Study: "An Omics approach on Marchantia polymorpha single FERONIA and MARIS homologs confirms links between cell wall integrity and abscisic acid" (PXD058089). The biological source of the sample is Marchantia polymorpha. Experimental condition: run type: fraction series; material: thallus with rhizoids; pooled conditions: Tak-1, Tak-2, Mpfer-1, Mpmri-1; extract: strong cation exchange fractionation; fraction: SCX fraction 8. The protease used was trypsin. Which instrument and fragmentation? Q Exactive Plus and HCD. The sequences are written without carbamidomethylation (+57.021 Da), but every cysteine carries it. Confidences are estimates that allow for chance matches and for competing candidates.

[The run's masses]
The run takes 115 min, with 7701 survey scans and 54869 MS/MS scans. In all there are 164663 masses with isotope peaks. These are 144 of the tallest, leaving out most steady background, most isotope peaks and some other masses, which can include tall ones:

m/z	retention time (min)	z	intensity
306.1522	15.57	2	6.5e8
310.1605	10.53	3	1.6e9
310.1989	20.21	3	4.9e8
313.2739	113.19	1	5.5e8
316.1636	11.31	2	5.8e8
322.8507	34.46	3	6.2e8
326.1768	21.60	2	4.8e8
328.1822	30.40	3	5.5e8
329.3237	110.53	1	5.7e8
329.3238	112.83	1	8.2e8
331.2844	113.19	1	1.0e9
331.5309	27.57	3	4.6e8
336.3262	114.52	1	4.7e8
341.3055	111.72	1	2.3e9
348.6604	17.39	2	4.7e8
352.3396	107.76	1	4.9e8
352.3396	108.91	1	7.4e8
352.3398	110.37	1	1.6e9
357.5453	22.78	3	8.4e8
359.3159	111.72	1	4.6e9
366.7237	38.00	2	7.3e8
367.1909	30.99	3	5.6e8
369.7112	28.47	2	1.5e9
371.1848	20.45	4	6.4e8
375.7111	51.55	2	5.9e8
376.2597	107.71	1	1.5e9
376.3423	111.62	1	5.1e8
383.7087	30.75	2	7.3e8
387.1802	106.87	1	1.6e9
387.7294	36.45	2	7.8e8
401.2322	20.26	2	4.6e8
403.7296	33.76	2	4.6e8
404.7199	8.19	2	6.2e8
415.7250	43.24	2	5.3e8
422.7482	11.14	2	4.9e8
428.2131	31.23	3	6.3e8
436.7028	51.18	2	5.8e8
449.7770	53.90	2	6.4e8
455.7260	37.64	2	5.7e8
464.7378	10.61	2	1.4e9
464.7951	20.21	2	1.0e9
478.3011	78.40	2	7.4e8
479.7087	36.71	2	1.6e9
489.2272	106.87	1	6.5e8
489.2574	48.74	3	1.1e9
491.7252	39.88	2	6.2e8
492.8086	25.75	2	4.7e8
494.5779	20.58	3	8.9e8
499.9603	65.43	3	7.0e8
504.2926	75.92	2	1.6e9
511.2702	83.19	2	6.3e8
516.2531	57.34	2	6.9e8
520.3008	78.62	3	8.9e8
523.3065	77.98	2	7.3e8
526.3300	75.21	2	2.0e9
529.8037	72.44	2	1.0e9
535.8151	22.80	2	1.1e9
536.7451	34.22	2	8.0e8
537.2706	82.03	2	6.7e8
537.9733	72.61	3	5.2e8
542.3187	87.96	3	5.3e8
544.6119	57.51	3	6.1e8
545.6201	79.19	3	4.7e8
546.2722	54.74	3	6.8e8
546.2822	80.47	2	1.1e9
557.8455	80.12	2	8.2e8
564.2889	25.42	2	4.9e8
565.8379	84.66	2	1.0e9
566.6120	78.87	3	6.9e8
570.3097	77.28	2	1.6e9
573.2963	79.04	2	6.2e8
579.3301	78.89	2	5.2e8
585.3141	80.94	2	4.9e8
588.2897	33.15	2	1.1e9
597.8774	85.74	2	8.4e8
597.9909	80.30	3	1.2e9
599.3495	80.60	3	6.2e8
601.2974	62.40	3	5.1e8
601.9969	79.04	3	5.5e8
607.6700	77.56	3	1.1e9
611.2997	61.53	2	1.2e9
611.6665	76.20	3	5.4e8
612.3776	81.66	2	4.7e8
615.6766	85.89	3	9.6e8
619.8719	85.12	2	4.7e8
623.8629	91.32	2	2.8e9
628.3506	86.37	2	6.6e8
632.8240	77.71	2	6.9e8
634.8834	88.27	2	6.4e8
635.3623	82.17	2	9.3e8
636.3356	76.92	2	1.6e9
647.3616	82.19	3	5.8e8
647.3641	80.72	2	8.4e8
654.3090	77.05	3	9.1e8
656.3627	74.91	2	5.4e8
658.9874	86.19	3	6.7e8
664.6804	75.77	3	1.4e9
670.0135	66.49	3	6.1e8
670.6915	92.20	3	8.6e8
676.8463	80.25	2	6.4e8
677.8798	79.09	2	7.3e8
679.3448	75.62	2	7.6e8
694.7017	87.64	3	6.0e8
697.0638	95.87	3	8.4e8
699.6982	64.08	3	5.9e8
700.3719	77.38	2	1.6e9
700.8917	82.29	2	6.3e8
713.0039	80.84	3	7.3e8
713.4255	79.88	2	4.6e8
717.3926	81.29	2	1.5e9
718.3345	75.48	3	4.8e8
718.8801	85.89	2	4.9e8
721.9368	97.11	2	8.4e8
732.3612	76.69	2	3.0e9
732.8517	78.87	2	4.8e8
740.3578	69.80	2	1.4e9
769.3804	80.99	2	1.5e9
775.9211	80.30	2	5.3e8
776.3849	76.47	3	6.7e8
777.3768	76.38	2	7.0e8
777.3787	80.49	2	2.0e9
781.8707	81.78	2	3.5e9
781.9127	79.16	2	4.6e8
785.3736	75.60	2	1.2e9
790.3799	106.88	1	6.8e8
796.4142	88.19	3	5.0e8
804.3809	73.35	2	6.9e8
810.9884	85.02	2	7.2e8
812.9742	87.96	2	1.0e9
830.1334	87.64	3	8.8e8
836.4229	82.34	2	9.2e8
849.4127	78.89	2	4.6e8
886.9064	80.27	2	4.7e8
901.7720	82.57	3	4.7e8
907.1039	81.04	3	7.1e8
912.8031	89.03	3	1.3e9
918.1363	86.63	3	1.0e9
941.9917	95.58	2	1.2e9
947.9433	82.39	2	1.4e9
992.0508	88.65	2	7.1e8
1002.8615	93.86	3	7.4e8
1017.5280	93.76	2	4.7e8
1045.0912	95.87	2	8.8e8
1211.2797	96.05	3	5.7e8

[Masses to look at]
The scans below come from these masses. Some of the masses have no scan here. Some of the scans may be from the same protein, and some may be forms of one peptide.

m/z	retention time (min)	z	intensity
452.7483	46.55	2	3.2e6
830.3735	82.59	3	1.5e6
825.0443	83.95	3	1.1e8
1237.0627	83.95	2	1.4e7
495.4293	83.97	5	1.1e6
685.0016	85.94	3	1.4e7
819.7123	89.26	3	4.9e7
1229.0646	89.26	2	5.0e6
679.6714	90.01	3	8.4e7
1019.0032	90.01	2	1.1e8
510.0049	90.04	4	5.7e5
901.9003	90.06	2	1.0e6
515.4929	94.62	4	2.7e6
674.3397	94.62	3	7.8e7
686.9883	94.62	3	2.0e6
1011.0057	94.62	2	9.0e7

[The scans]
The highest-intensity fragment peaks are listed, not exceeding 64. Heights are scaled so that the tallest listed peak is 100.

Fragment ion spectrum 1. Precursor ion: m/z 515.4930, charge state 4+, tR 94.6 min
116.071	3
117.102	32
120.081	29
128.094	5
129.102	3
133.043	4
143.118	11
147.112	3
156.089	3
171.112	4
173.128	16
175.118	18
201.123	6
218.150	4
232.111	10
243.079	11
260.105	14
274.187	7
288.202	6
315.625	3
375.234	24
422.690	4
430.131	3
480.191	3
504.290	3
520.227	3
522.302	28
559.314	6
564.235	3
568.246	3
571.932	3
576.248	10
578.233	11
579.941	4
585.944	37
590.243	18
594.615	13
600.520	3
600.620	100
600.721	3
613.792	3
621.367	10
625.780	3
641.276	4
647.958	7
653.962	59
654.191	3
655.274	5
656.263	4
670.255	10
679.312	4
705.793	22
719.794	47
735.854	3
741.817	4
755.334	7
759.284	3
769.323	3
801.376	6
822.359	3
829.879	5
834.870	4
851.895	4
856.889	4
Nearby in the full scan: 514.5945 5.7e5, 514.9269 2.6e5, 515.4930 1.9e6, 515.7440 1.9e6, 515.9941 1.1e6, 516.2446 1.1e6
What each peak is: 175.12 [y1], 274.19 [y2], 375.23 [y3], 522.30 [y4], 621.37 [y5], 613.79 [y11++], 679.31 [y12++], 735.85 [y13++], 801.38 [y14++], 851.90 [y15++], 260.11 [b2], 504.29 [y4-H2O], 520.23 [y9-NH3++], 232.11 [a2], 120.08 [F immonium], 133.04 [C(cam) immonium]
Putative IDs: {"VCPTMLMGLNPGEVFTVR with a calcium ion in place of two protons (+37.947 Da) (unlocalised)": 0.90}
From: carbonic anhydrase (AXG93_1865s1160, A0A176WG83)

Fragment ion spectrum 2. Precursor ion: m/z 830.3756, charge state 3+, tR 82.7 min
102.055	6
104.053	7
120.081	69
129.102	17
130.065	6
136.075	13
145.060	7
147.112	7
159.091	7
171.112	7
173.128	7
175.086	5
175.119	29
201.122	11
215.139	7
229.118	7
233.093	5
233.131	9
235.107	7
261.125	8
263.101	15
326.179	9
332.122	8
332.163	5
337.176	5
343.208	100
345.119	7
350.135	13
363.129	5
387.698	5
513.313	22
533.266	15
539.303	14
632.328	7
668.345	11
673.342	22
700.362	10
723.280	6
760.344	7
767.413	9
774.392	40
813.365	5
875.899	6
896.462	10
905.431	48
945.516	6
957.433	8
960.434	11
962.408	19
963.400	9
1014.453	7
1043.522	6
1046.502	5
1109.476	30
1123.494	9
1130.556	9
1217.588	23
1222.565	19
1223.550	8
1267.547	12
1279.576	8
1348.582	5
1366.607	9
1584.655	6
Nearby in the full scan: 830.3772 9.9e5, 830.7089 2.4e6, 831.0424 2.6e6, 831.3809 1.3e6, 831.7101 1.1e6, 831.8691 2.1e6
What each peak is: 175.12 [y1], 343.21 [y3], 513.31 [y5], 673.34 [y6], 337.18 [y6++], 774.39 [y7], 387.70 [y7++], 905.43 [y8], 1123.49 [y9], 1267.55 [y11], 760.34 [b6], 962.41 [b8], 1109.48 [b9], 1222.57 [b10], 1279.58 [b11], 1366.61 [b12], 326.18 [y3-NH3], 813.37 [y14-NH3++], 1348.58 [b12-H2O], 145.06 [internal GS], 171.11 [internal IG], 233.09 [internal MT], 235.11 [internal DF-CO], 263.10 [internal DF], 332.12 [internal SDF-H2O], 345.12 [internal GSW[+31.9898]-H2O], 350.14 [internal SDF], 363.13 [internal GSW[+31.9898]], 102.06 [E immonium], 104.05 [M immonium], 120.08 [F immonium], 159.09 [W immonium]
Putative IDs: {"KPEEFESDFIGSW[+31.9898]MTCGIPAR": 0.90}
From: carbonic anhydrase (AXG93_1865s1160, A0A176WG83)

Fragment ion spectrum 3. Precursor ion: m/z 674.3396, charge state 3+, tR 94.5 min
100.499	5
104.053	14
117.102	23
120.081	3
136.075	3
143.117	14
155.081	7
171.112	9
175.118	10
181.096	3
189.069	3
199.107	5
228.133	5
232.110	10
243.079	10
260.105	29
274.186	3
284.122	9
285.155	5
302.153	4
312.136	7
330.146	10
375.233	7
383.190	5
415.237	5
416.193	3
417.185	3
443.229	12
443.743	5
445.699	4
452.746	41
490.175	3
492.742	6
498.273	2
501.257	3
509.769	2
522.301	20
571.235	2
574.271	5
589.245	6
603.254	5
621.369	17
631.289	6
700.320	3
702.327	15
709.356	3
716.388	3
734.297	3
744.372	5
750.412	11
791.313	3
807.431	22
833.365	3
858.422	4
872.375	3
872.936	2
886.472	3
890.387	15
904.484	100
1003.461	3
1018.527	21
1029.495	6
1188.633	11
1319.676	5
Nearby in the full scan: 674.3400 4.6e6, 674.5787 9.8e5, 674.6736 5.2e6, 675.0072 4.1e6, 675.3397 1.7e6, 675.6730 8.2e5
Compared with scan 1, this peptide measures about 37.95 Da lighter. Shared peaks include scan 1's b2, y1, y2, y3, y4 and y5.
What each peak is: 175.12 [y1], 274.19 [y2], 375.23 [y3], 522.30 [y4], 621.37 [y5], 750.41 [y6], 807.43 [y7], 904.48 [y8], 452.75 [y8++], 1018.53 [y9], 509.77 [y9++], 1188.63 [y11], 1319.68 [y12], 260.11 [b2], 589.25 [b5], 702.33 [b6], 833.37 [b7], 890.39 [b8], 886.47 [y8-H2O], 443.74 [y8-H2O++], 501.26 [y9-NH3++], 872.94 [y16-NH3++], 571.24 [b5-H2O], 872.38 [b8-H2O], 232.11 [a2], 143.12 [internal GL-CO], 155.08 [internal PG], 171.11 [internal GL], 181.10 [internal PT-H2O], 189.07 [internal MG], 199.11 [internal PT], 228.13 [internal LN], 284.12 [internal PGE], 285.16 [internal GLN], 302.15 [internal LMG], 312.14 [internal PTM-H2O], 330.15 [internal PTM], 383.19 [internal PGEV], 415.24 [internal LMGL], 416.19 [internal MGLN], 443.23 [internal PTML], 490.18 [internal CPTM], 574.27 [internal PTMLM], 631.29 [internal PTMLMG], 104.05 [M immonium], 120.08 [F immonium]
Putative IDs: {"VCPTMLMGLNPGEVFTVR": 0.99}
From: carbonic anhydrase (AXG93_1865s1160, A0A176WG83)

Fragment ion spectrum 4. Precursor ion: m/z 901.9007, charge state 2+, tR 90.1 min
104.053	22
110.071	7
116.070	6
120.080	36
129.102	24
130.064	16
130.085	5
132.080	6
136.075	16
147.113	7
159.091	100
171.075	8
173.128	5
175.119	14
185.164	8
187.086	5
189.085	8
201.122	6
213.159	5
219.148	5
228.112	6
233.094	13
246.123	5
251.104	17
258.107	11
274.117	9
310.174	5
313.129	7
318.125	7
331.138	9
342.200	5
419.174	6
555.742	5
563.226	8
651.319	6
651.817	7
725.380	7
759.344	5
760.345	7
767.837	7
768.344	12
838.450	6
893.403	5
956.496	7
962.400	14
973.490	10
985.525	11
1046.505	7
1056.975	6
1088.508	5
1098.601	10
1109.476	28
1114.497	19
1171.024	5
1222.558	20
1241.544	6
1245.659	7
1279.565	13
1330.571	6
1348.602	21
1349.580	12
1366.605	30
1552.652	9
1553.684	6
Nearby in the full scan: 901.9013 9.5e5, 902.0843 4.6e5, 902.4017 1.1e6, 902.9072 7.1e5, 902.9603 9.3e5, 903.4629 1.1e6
Against scan 2, this peptide measures about 686.32 Da lighter. The peaks in common include scan 2's b6, b8, b9, b10, b11 and b12.
What each peak is: 251.10 [y2], 760.35 [b6], 962.40 [b8], 1109.48 [b9], 1222.56 [b10], 1279.57 [b11], 1366.61 [b12], 233.09 [y2-H2O], 419.17 [y3-H2O], 563.23 [y5-H2O], 1348.60 [b12-H2O], 1349.58 [b12-NH3], 767.84 [b13-H2O++], 768.34 [b13-NH3++], 246.12 [internal SW-CO], 274.12 [internal SW], 313.13 [internal GSW-H2O], 318.13 [internal WM], 331.14 [internal GSW], 104.05 [M immonium], 120.08 [F immonium], 159.09 [W immonium]
Putative IDs: {"KPEEFESDFIGSWMT": 0.99}
From: carbonic anhydrase (AXG93_1865s1160, A0A176WG83)

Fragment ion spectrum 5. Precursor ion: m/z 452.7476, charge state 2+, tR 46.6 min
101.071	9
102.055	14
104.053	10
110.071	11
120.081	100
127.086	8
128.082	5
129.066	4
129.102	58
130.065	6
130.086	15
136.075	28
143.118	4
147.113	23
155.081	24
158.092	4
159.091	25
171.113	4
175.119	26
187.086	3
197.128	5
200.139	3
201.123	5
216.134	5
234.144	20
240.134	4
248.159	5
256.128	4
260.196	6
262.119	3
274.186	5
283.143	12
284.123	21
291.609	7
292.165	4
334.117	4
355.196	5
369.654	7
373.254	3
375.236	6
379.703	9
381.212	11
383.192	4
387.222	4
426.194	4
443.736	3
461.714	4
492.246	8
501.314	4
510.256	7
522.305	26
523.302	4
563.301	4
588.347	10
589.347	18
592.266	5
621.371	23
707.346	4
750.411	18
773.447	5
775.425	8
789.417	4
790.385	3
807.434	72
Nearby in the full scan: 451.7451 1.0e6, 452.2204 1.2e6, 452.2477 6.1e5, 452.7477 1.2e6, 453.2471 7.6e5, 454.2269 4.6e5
Relative to scan 3, the neutral mass is about 1116.52 Da lighter. The peaks in common include scan 3's y1, y2, y3, y4, y5, y6 and y7.
What each peak is: 175.12 [y1], 274.19 [y2], 375.24 [y3], 522.31 [y4], 621.37 [y5], 750.41 [y6], 807.43 [y7], 155.08 [b2], 284.12 [b3], 383.19 [b4], 158.09 [y1-NH3], 789.42 [y7-H2O], 127.09 [a2], 256.13 [a3], 355.20 [a4], 201.12 [internal TV], 102.06 [E immonium], 120.08 [F immonium]
Putative IDs: {"PGEVFTVR": 0.99}
From: carbonic anhydrase (AXG93_1865s1160, A0A176WG83)

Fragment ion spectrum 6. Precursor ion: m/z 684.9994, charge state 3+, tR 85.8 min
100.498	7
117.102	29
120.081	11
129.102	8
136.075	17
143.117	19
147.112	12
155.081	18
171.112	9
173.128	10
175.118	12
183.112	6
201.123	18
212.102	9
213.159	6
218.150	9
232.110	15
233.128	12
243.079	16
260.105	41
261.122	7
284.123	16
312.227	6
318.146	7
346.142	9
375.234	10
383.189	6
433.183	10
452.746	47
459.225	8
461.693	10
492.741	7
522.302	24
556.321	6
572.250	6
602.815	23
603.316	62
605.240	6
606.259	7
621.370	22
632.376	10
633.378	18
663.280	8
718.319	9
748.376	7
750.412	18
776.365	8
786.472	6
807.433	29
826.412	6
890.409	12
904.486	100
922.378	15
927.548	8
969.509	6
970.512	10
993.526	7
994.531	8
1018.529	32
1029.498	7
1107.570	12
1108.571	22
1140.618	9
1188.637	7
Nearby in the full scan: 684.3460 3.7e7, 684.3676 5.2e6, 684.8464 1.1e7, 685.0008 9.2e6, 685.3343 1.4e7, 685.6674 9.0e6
Against scan 3, this peptide measures about 31.98 Da heavier. Recurring here: scan 3's y4, y5, y6, y7, y8, y8++, y9 and y11. Moved by the same mass: scan 3's b8 to 922.38.
What each peak is: 175.12 [y1], 375.23 [y3], 522.30 [y4], 621.37 [y5], 750.41 [y6], 807.43 [y7], 904.49 [y8], 452.75 [y8++], 1018.53 [y9], 1188.64 [y11], 260.11 [b2], 605.24 [b5], 718.32 [b6], 922.38 [b8], 232.11 [a2], 143.12 [internal GL-CO], 155.08 [internal PG], 171.11 [internal GL], 173.13 [internal TV-CO], 183.11 [internal TV-H2O], 201.12 [internal TV], 212.10 [internal NP], 284.12 [internal PGE], 318.15 [internal LM[+15.9949]G], 346.14 [internal PTM[+15.9949]], 383.19 [internal PGEV], 459.23 [internal PTM[+15.9949]L], 606.26 [internal PTM[+15.9949]LM[+15.9949]], 663.28 [internal PTM[+15.9949]LM[+15.9949]G], 120.08 [F immonium]
Putative IDs: {"VCPTM[+15.9949]LM[+15.9949]GLNPGEVFTVR": 0.99}
From: carbonic anhydrase (AXG93_1865s1160, A0A176WG83)

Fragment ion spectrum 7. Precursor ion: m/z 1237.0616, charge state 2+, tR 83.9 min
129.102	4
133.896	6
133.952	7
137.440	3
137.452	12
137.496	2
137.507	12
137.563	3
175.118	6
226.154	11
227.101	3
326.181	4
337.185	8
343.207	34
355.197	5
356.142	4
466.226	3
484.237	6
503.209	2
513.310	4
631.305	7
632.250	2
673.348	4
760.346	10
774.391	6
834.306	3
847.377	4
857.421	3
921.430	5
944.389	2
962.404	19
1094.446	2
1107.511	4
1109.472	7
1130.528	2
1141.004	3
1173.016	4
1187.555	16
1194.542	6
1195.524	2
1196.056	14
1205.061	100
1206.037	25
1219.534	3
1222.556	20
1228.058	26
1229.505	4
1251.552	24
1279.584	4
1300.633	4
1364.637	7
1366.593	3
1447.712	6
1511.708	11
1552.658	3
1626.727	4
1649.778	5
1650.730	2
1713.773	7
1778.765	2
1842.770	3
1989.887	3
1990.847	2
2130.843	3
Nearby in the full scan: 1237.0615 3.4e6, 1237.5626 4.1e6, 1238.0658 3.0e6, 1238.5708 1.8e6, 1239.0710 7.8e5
Compared with scan 2, the neutral mass is about 16.00 Da lighter. Recurring here: scan 2's b10, b11, b12, y1, y3, y5, y6 and y7. Shifted by that mass: scan 2's y9 to 1107.51, y11 to 1251.55.
What each peak is: 175.12 [y1], 343.21 [y3], 513.31 [y5], 673.35 [y6], 774.39 [y7], 921.43 [y8], 1107.51 [y9], 1194.54 [y10], 1251.55 [y11], 1364.64 [y12], 1511.71 [y13], 1626.73 [y14], 1713.77 [y15], 1989.89 [y17], 1173.02 [y20++], 226.15 [b2], 355.20 [b3], 484.24 [b4], 631.31 [b5], 760.35 [b6], 847.38 [b7], 962.40 [b8], 1109.47 [b9], 1222.56 [b10], 1279.58 [b11], 1366.59 [b12], 326.18 [y3-NH3], 857.42 [y8-CH4SO], 1130.53 [y10-CH4SO], 1187.56 [y11-CH4SO], 1300.63 [y12-CH4SO], 1447.71 [y13-CH4SO], 337.19 [b3-H2O], 466.23 [b4-H2O], 944.39 [b8-H2O], 1141.00 [b20-H2O++], 1205.06 [precursor-CH4SO++], 1228.06 [precursor-H2O++], 227.10 [internal PE], 356.14 [internal PEE], 503.21 [internal PEEF], 632.25 [internal PEEFE]
Putative IDs: {"KPEEFESDFIGSWM[+15.9949]TCGIPAR": 0.99}
From: carbonic anhydrase (AXG93_1865s1160, A0A176WG83)

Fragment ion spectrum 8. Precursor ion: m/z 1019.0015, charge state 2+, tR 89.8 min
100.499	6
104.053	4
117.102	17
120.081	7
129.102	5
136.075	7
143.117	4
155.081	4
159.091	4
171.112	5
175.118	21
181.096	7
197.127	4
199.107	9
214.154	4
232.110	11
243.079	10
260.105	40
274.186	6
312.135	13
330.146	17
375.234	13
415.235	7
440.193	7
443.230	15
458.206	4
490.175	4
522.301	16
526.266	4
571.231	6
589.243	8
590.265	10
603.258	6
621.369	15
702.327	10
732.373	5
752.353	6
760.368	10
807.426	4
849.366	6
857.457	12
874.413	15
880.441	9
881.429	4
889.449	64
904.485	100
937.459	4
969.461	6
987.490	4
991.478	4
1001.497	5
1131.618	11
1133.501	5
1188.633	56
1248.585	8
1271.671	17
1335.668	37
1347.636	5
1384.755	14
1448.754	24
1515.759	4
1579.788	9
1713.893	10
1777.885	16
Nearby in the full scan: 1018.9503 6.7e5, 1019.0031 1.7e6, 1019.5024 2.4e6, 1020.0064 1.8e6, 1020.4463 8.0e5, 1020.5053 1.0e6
Relative to scan 6, the neutral mass is about 15.99 Da lighter. The peaks in common include that scan's b2, y1, y3, y4, y5, y7, y8 and y11. Moved by the same mass: that scan's b5 to 589.24, b6 to 702.33.
What each peak is: 175.12 [y1], 274.19 [y2], 375.23 [y3], 522.30 [y4], 621.37 [y5], 807.43 [y7], 904.49 [y8], 1131.62 [y10], 1188.63 [y11], 1335.67 [y12], 1448.75 [y13], 1579.79 [y14], 1777.89 [y16], 889.45 [y16++], 969.46 [y17++], 260.11 [b2], 458.21 [b4], 589.24 [b5], 702.33 [b6], 849.37 [b7], 1133.50 [b10], 1001.50 [y9-NH3], 1271.67 [y12-CH4SO], 1384.76 [y13-CH4SO], 1713.89 [y16-CH4SO], 880.44 [y16-H2O++], 937.46 [y17-CH4SO++], 440.19 [b4-H2O], 571.23 [b5-H2O], 232.11 [a2], 143.12 [internal GL-CO], 155.08 [internal PG], 171.11 [internal GL], 181.10 [internal PT-H2O], 199.11 [internal PT], 312.14 [internal PTM-H2O], 330.15 [internal PTM], 443.23 [internal PTML], 490.18 [internal CPTM], 590.27 [internal PTMLM[+15.9949]], 104.05 [M immonium], 120.08 [F immonium]
Putative IDs: {"VCPTMLM[+15.9949]GLNPGEVFTVR": 0.99}
From: carbonic anhydrase (AXG93_1865s1160, A0A176WG83)

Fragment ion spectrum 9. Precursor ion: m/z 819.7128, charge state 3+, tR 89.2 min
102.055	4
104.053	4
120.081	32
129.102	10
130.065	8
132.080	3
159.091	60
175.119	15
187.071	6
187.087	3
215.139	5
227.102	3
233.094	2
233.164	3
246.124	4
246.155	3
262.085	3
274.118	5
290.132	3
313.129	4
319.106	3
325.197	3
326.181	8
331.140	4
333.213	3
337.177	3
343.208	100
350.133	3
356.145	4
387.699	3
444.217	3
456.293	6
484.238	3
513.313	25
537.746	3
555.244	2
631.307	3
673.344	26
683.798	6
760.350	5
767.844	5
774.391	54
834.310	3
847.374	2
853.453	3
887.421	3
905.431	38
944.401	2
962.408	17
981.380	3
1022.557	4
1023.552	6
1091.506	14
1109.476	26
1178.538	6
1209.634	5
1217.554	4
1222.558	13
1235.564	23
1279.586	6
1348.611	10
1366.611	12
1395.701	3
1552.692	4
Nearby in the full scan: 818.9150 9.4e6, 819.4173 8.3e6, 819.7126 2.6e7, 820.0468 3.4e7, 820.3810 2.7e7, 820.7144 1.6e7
Relative to scan 7, this peptide measures about 15.99 Da lighter. Recurring here: that scan's b10, b11, b12, y1, y3, y5, y6 and y7. Moved by the same mass: scan 7's y8 to 905.43, y9 to 1091.51, y10 to 1178.54, y11 to 1235.56.
What each peak is: 175.12 [y1], 246.16 [y2], 343.21 [y3], 456.29 [y4], 513.31 [y5], 673.34 [y6], 337.18 [y6++], 774.39 [y7], 387.70 [y7++], 905.43 [y8], 1091.51 [y9], 1178.54 [y10], 1235.56 [y11], 484.24 [b4], 631.31 [b5], 760.35 [b6], 847.37 [b7], 962.41 [b8], 1109.48 [b9], 555.24 [b9++], 1222.56 [b10], 1279.59 [b11], 1366.61 [b12], 1552.69 [b13], 325.20 [y3-H2O], 326.18 [y3-NH3], 887.42 [y8-H2O], 444.22 [y8-H2O++], 537.75 [y9-NH3++], 1217.55 [y11-H2O], 944.40 [b8-H2O], 1348.61 [b12-H2O], 767.84 [b13-H2O++], 227.10 [internal PE], 233.09 [internal MT], 246.12 [internal SW-CO], 262.09 [internal TC], 274.12 [internal SW], 313.13 [internal GSW-H2O], 319.11 [internal TCG], 331.14 [internal GSW], 350.13 [internal SDF], 356.15 [internal PEE], 102.06 [E immonium], 104.05 [M immonium], 120.08 [F immonium], 159.09 [W immonium]
Putative IDs: {"KPEEFESDFIGSWMTCGIPAR": 0.99}
From: carbonic anhydrase (AXG93_1865s1160, A0A176WG83)

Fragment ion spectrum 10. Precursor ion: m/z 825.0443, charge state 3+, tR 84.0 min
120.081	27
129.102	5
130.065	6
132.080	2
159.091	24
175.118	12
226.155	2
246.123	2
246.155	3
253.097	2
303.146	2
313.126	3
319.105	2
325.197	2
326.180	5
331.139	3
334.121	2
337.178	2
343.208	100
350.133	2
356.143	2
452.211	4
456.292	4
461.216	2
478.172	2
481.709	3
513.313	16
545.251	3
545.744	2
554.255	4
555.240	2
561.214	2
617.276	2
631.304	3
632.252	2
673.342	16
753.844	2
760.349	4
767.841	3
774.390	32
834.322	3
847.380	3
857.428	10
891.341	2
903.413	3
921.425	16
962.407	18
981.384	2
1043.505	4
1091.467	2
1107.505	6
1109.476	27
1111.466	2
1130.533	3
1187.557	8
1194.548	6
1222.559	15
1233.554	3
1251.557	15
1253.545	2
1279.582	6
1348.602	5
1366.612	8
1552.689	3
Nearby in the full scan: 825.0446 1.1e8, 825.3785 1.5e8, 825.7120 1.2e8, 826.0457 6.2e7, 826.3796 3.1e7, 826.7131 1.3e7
The same neutral mass as scan 7, in a different charge state and at about the same time. The peaks in common include scan 7's y1, y3, y5, y6, y7, y8, y9 and y11.
What each peak is: 175.12 [y1], 246.16 [y2], 343.21 [y3], 456.29 [y4], 513.31 [y5], 673.34 [y6], 337.18 [y6++], 774.39 [y7], 921.43 [y8], 461.22 [y8++], 1107.51 [y9], 554.26 [y9++], 1251.56 [y11], 226.16 [b2], 631.30 [b5], 760.35 [b6], 847.38 [b7], 962.41 [b8], 481.71 [b8++], 1109.48 [b9], 555.24 [b9++], 1222.56 [b10], 1279.58 [b11], 1366.61 [b12], 1552.69 [b13], 325.20 [y3-H2O], 326.18 [y3-NH3], 857.43 [y8-CH4SO], 903.41 [y8-H2O], 452.21 [y8-H2O++], 1043.51 [y9-CH4SO], 545.25 [y9-H2O++], 545.74 [y9-NH3++], 1130.53 [y10-CH4SO], 1187.56 [y11-CH4SO], 1233.55 [y11-H2O], 617.28 [y11-H2O++], 1091.47 [b9-H2O], 1348.60 [b12-H2O], 767.84 [b13-H2O++], 313.13 [internal GSW-H2O], 319.11 [internal TCG], 331.14 [internal GSW], 334.12 [internal WM[+15.9949]], 350.13 [internal SDF], 356.14 [internal PEE], 478.17 [internal GSWM[+15.9949]], 632.25 [internal PEEFE], 120.08 [F immonium], 159.09 [W immonium]
Putative IDs: {"KPEEFESDFIGSWM[+15.9949]TCGIPAR": 0.99}
From: carbonic anhydrase (AXG93_1865s1160, A0A176WG83)

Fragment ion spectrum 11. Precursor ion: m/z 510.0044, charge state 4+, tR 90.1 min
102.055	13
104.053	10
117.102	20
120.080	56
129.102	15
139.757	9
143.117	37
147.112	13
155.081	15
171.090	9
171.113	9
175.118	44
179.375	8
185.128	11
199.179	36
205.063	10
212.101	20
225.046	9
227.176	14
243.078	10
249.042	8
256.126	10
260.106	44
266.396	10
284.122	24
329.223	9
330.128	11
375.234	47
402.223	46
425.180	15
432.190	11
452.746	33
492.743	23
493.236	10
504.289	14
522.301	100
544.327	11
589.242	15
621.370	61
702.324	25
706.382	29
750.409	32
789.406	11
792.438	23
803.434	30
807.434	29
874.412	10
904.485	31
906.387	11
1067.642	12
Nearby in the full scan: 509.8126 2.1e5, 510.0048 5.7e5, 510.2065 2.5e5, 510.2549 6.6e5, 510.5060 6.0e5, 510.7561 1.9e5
The same neutral mass as scan 8, in a different charge state and at about the same time. The peaks in common include that scan's b5, b6, y1, y3, y4, y5, y7 and y8.
What each peak is: 175.12 [y1], 375.23 [y3], 522.30 [y4], 621.37 [y5], 750.41 [y6], 807.43 [y7], 904.49 [y8], 452.75 [y8++], 260.11 [b2], 589.24 [b5], 702.32 [b6], 906.39 [b8], 504.29 [y4-H2O], 143.12 [internal GL-CO], 155.08 [internal PG], 171.11 [internal GL], 205.06 [internal M[+15.9949]G], 212.10 [internal NP], 284.12 [internal PGE], 432.19 [internal M[+15.9949]GLN], 102.06 [E immonium], 104.05 [M immonium], 120.08 [F immonium]
Putative IDs: {"VCPTMLM[+15.9949]GLNPGEVFTVR": 0.90, "VCPTM[+15.9949]LMGLNPGEVFTVR": 0.05}
These differ only in where the modification sits.
From: carbonic anhydrase (AXG93_1865s1160, A0A176WG83)

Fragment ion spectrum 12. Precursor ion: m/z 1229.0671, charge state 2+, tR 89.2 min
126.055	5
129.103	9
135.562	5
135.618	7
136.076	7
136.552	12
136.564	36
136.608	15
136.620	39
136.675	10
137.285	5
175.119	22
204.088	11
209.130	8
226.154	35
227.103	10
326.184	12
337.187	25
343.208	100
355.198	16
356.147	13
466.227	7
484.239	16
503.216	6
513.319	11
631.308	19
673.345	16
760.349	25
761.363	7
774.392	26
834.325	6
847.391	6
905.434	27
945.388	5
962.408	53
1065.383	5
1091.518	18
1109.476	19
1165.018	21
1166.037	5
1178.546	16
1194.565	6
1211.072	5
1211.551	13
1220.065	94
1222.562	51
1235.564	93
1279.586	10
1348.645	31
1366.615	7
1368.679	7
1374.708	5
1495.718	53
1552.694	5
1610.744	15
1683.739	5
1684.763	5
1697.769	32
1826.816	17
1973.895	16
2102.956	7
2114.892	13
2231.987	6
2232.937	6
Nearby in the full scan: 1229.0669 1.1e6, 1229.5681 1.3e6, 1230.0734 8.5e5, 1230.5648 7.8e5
The same neutral mass as scan 9, at another charge and at about the same time. Shared peaks include scan 9's y3, y5, y6, y7, y8, y9, y10 and y11.
What each peak is: 175.12 [y1], 343.21 [y3], 513.32 [y5], 673.35 [y6], 774.39 [y7], 905.43 [y8], 1091.52 [y9], 1178.55 [y10], 1235.56 [y11], 1348.65 [y12], 1495.72 [y13], 1610.74 [y14], 1697.77 [y15], 1826.82 [y16], 1973.90 [y17], 2231.99 [y19], 1165.02 [y20++], 226.15 [b2], 355.20 [b3], 484.24 [b4], 631.31 [b5], 760.35 [b6], 847.39 [b7], 962.41 [b8], 1109.48 [b9], 1222.56 [b10], 1279.59 [b11], 1366.62 [b12], 1552.69 [b13], 1683.74 [b14], 326.18 [y3-NH3], 209.13 [b2-NH3], 337.19 [b3-H2O], 466.23 [b4-H2O], 945.39 [b8-NH3], 1194.57 [a10], 1220.07 [precursor-H2O++], 227.10 [internal PE], 356.15 [internal PEE], 503.22 [internal PEEF]
Putative IDs: {"KPEEFESDFIGSWMTCGIPAR": 0.99}
From: carbonic anhydrase (AXG93_1865s1160, A0A176WG83)

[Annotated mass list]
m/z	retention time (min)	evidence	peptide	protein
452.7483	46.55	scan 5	PGEVFTVR	carbonic anhydrase (A0A176WG83)
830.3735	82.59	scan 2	KPEEFESDFIGSW[+31.9898]MTCGIPAR	carbonic anhydrase (A0A176WG83)
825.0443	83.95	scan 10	KPEEFESDFIGSWM[+15.9949]TCGIPAR	carbonic anhydrase (A0A176WG83)
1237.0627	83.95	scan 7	KPEEFESDFIGSWM[+15.9949]TCGIPAR	carbonic anhydrase (A0A176WG83)
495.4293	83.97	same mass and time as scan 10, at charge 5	KPEEFESDFIGSWM[+15.9949]TCGIPAR	carbonic anhydrase (A0A176WG83)
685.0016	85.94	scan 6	VCPTM[+15.9949]LM[+15.9949]GLNPGEVFTVR	carbonic anhydrase (A0A176WG83)
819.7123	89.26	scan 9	KPEEFESDFIGSWMTCGIPAR	carbonic anhydrase (A0A176WG83)
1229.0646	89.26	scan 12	KPEEFESDFIGSWMTCGIPAR	carbonic anhydrase (A0A176WG83)
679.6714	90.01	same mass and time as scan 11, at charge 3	VCPTMLM[+15.9949]GLNPGEVFTVR (site uncertain)	carbonic anhydrase (A0A176WG83)
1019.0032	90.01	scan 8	VCPTMLM[+15.9949]GLNPGEVFTVR	carbonic anhydrase (A0A176WG83)
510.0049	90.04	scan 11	VCPTMLM[+15.9949]GLNPGEVFTVR (site uncertain)	carbonic anhydrase (A0A176WG83)
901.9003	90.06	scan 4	KPEEFESDFIGSWMT	carbonic anhydrase (A0A176WG83)
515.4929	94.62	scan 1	VCPTMLMGLNPGEVFTVR with a calcium ion in place of two protons (+37.947 Da) (unlocalised)	carbonic anhydrase (A0A176WG83)
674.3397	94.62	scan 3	VCPTMLMGLNPGEVFTVR	carbonic anhydrase (A0A176WG83)
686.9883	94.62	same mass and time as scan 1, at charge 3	VCPTMLMGLNPGEVFTVR plus a calcium ion in place of two protons (+37.947 Da), site not determined	carbonic anhydrase (A0A176WG83)
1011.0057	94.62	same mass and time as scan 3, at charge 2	VCPTMLMGLNPGEVFTVR	carbonic anhydrase (A0A176WG83)

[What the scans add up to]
- Scans 1, 2, 3, 4, 5, 6, 7, 8, 9, 10, 11 and 12: 4 peptides of carbonic anhydrase (AXG93_1865s1160, A0A176WG83). These scans cover residues 189-206 and 259-279 of its 354 residues.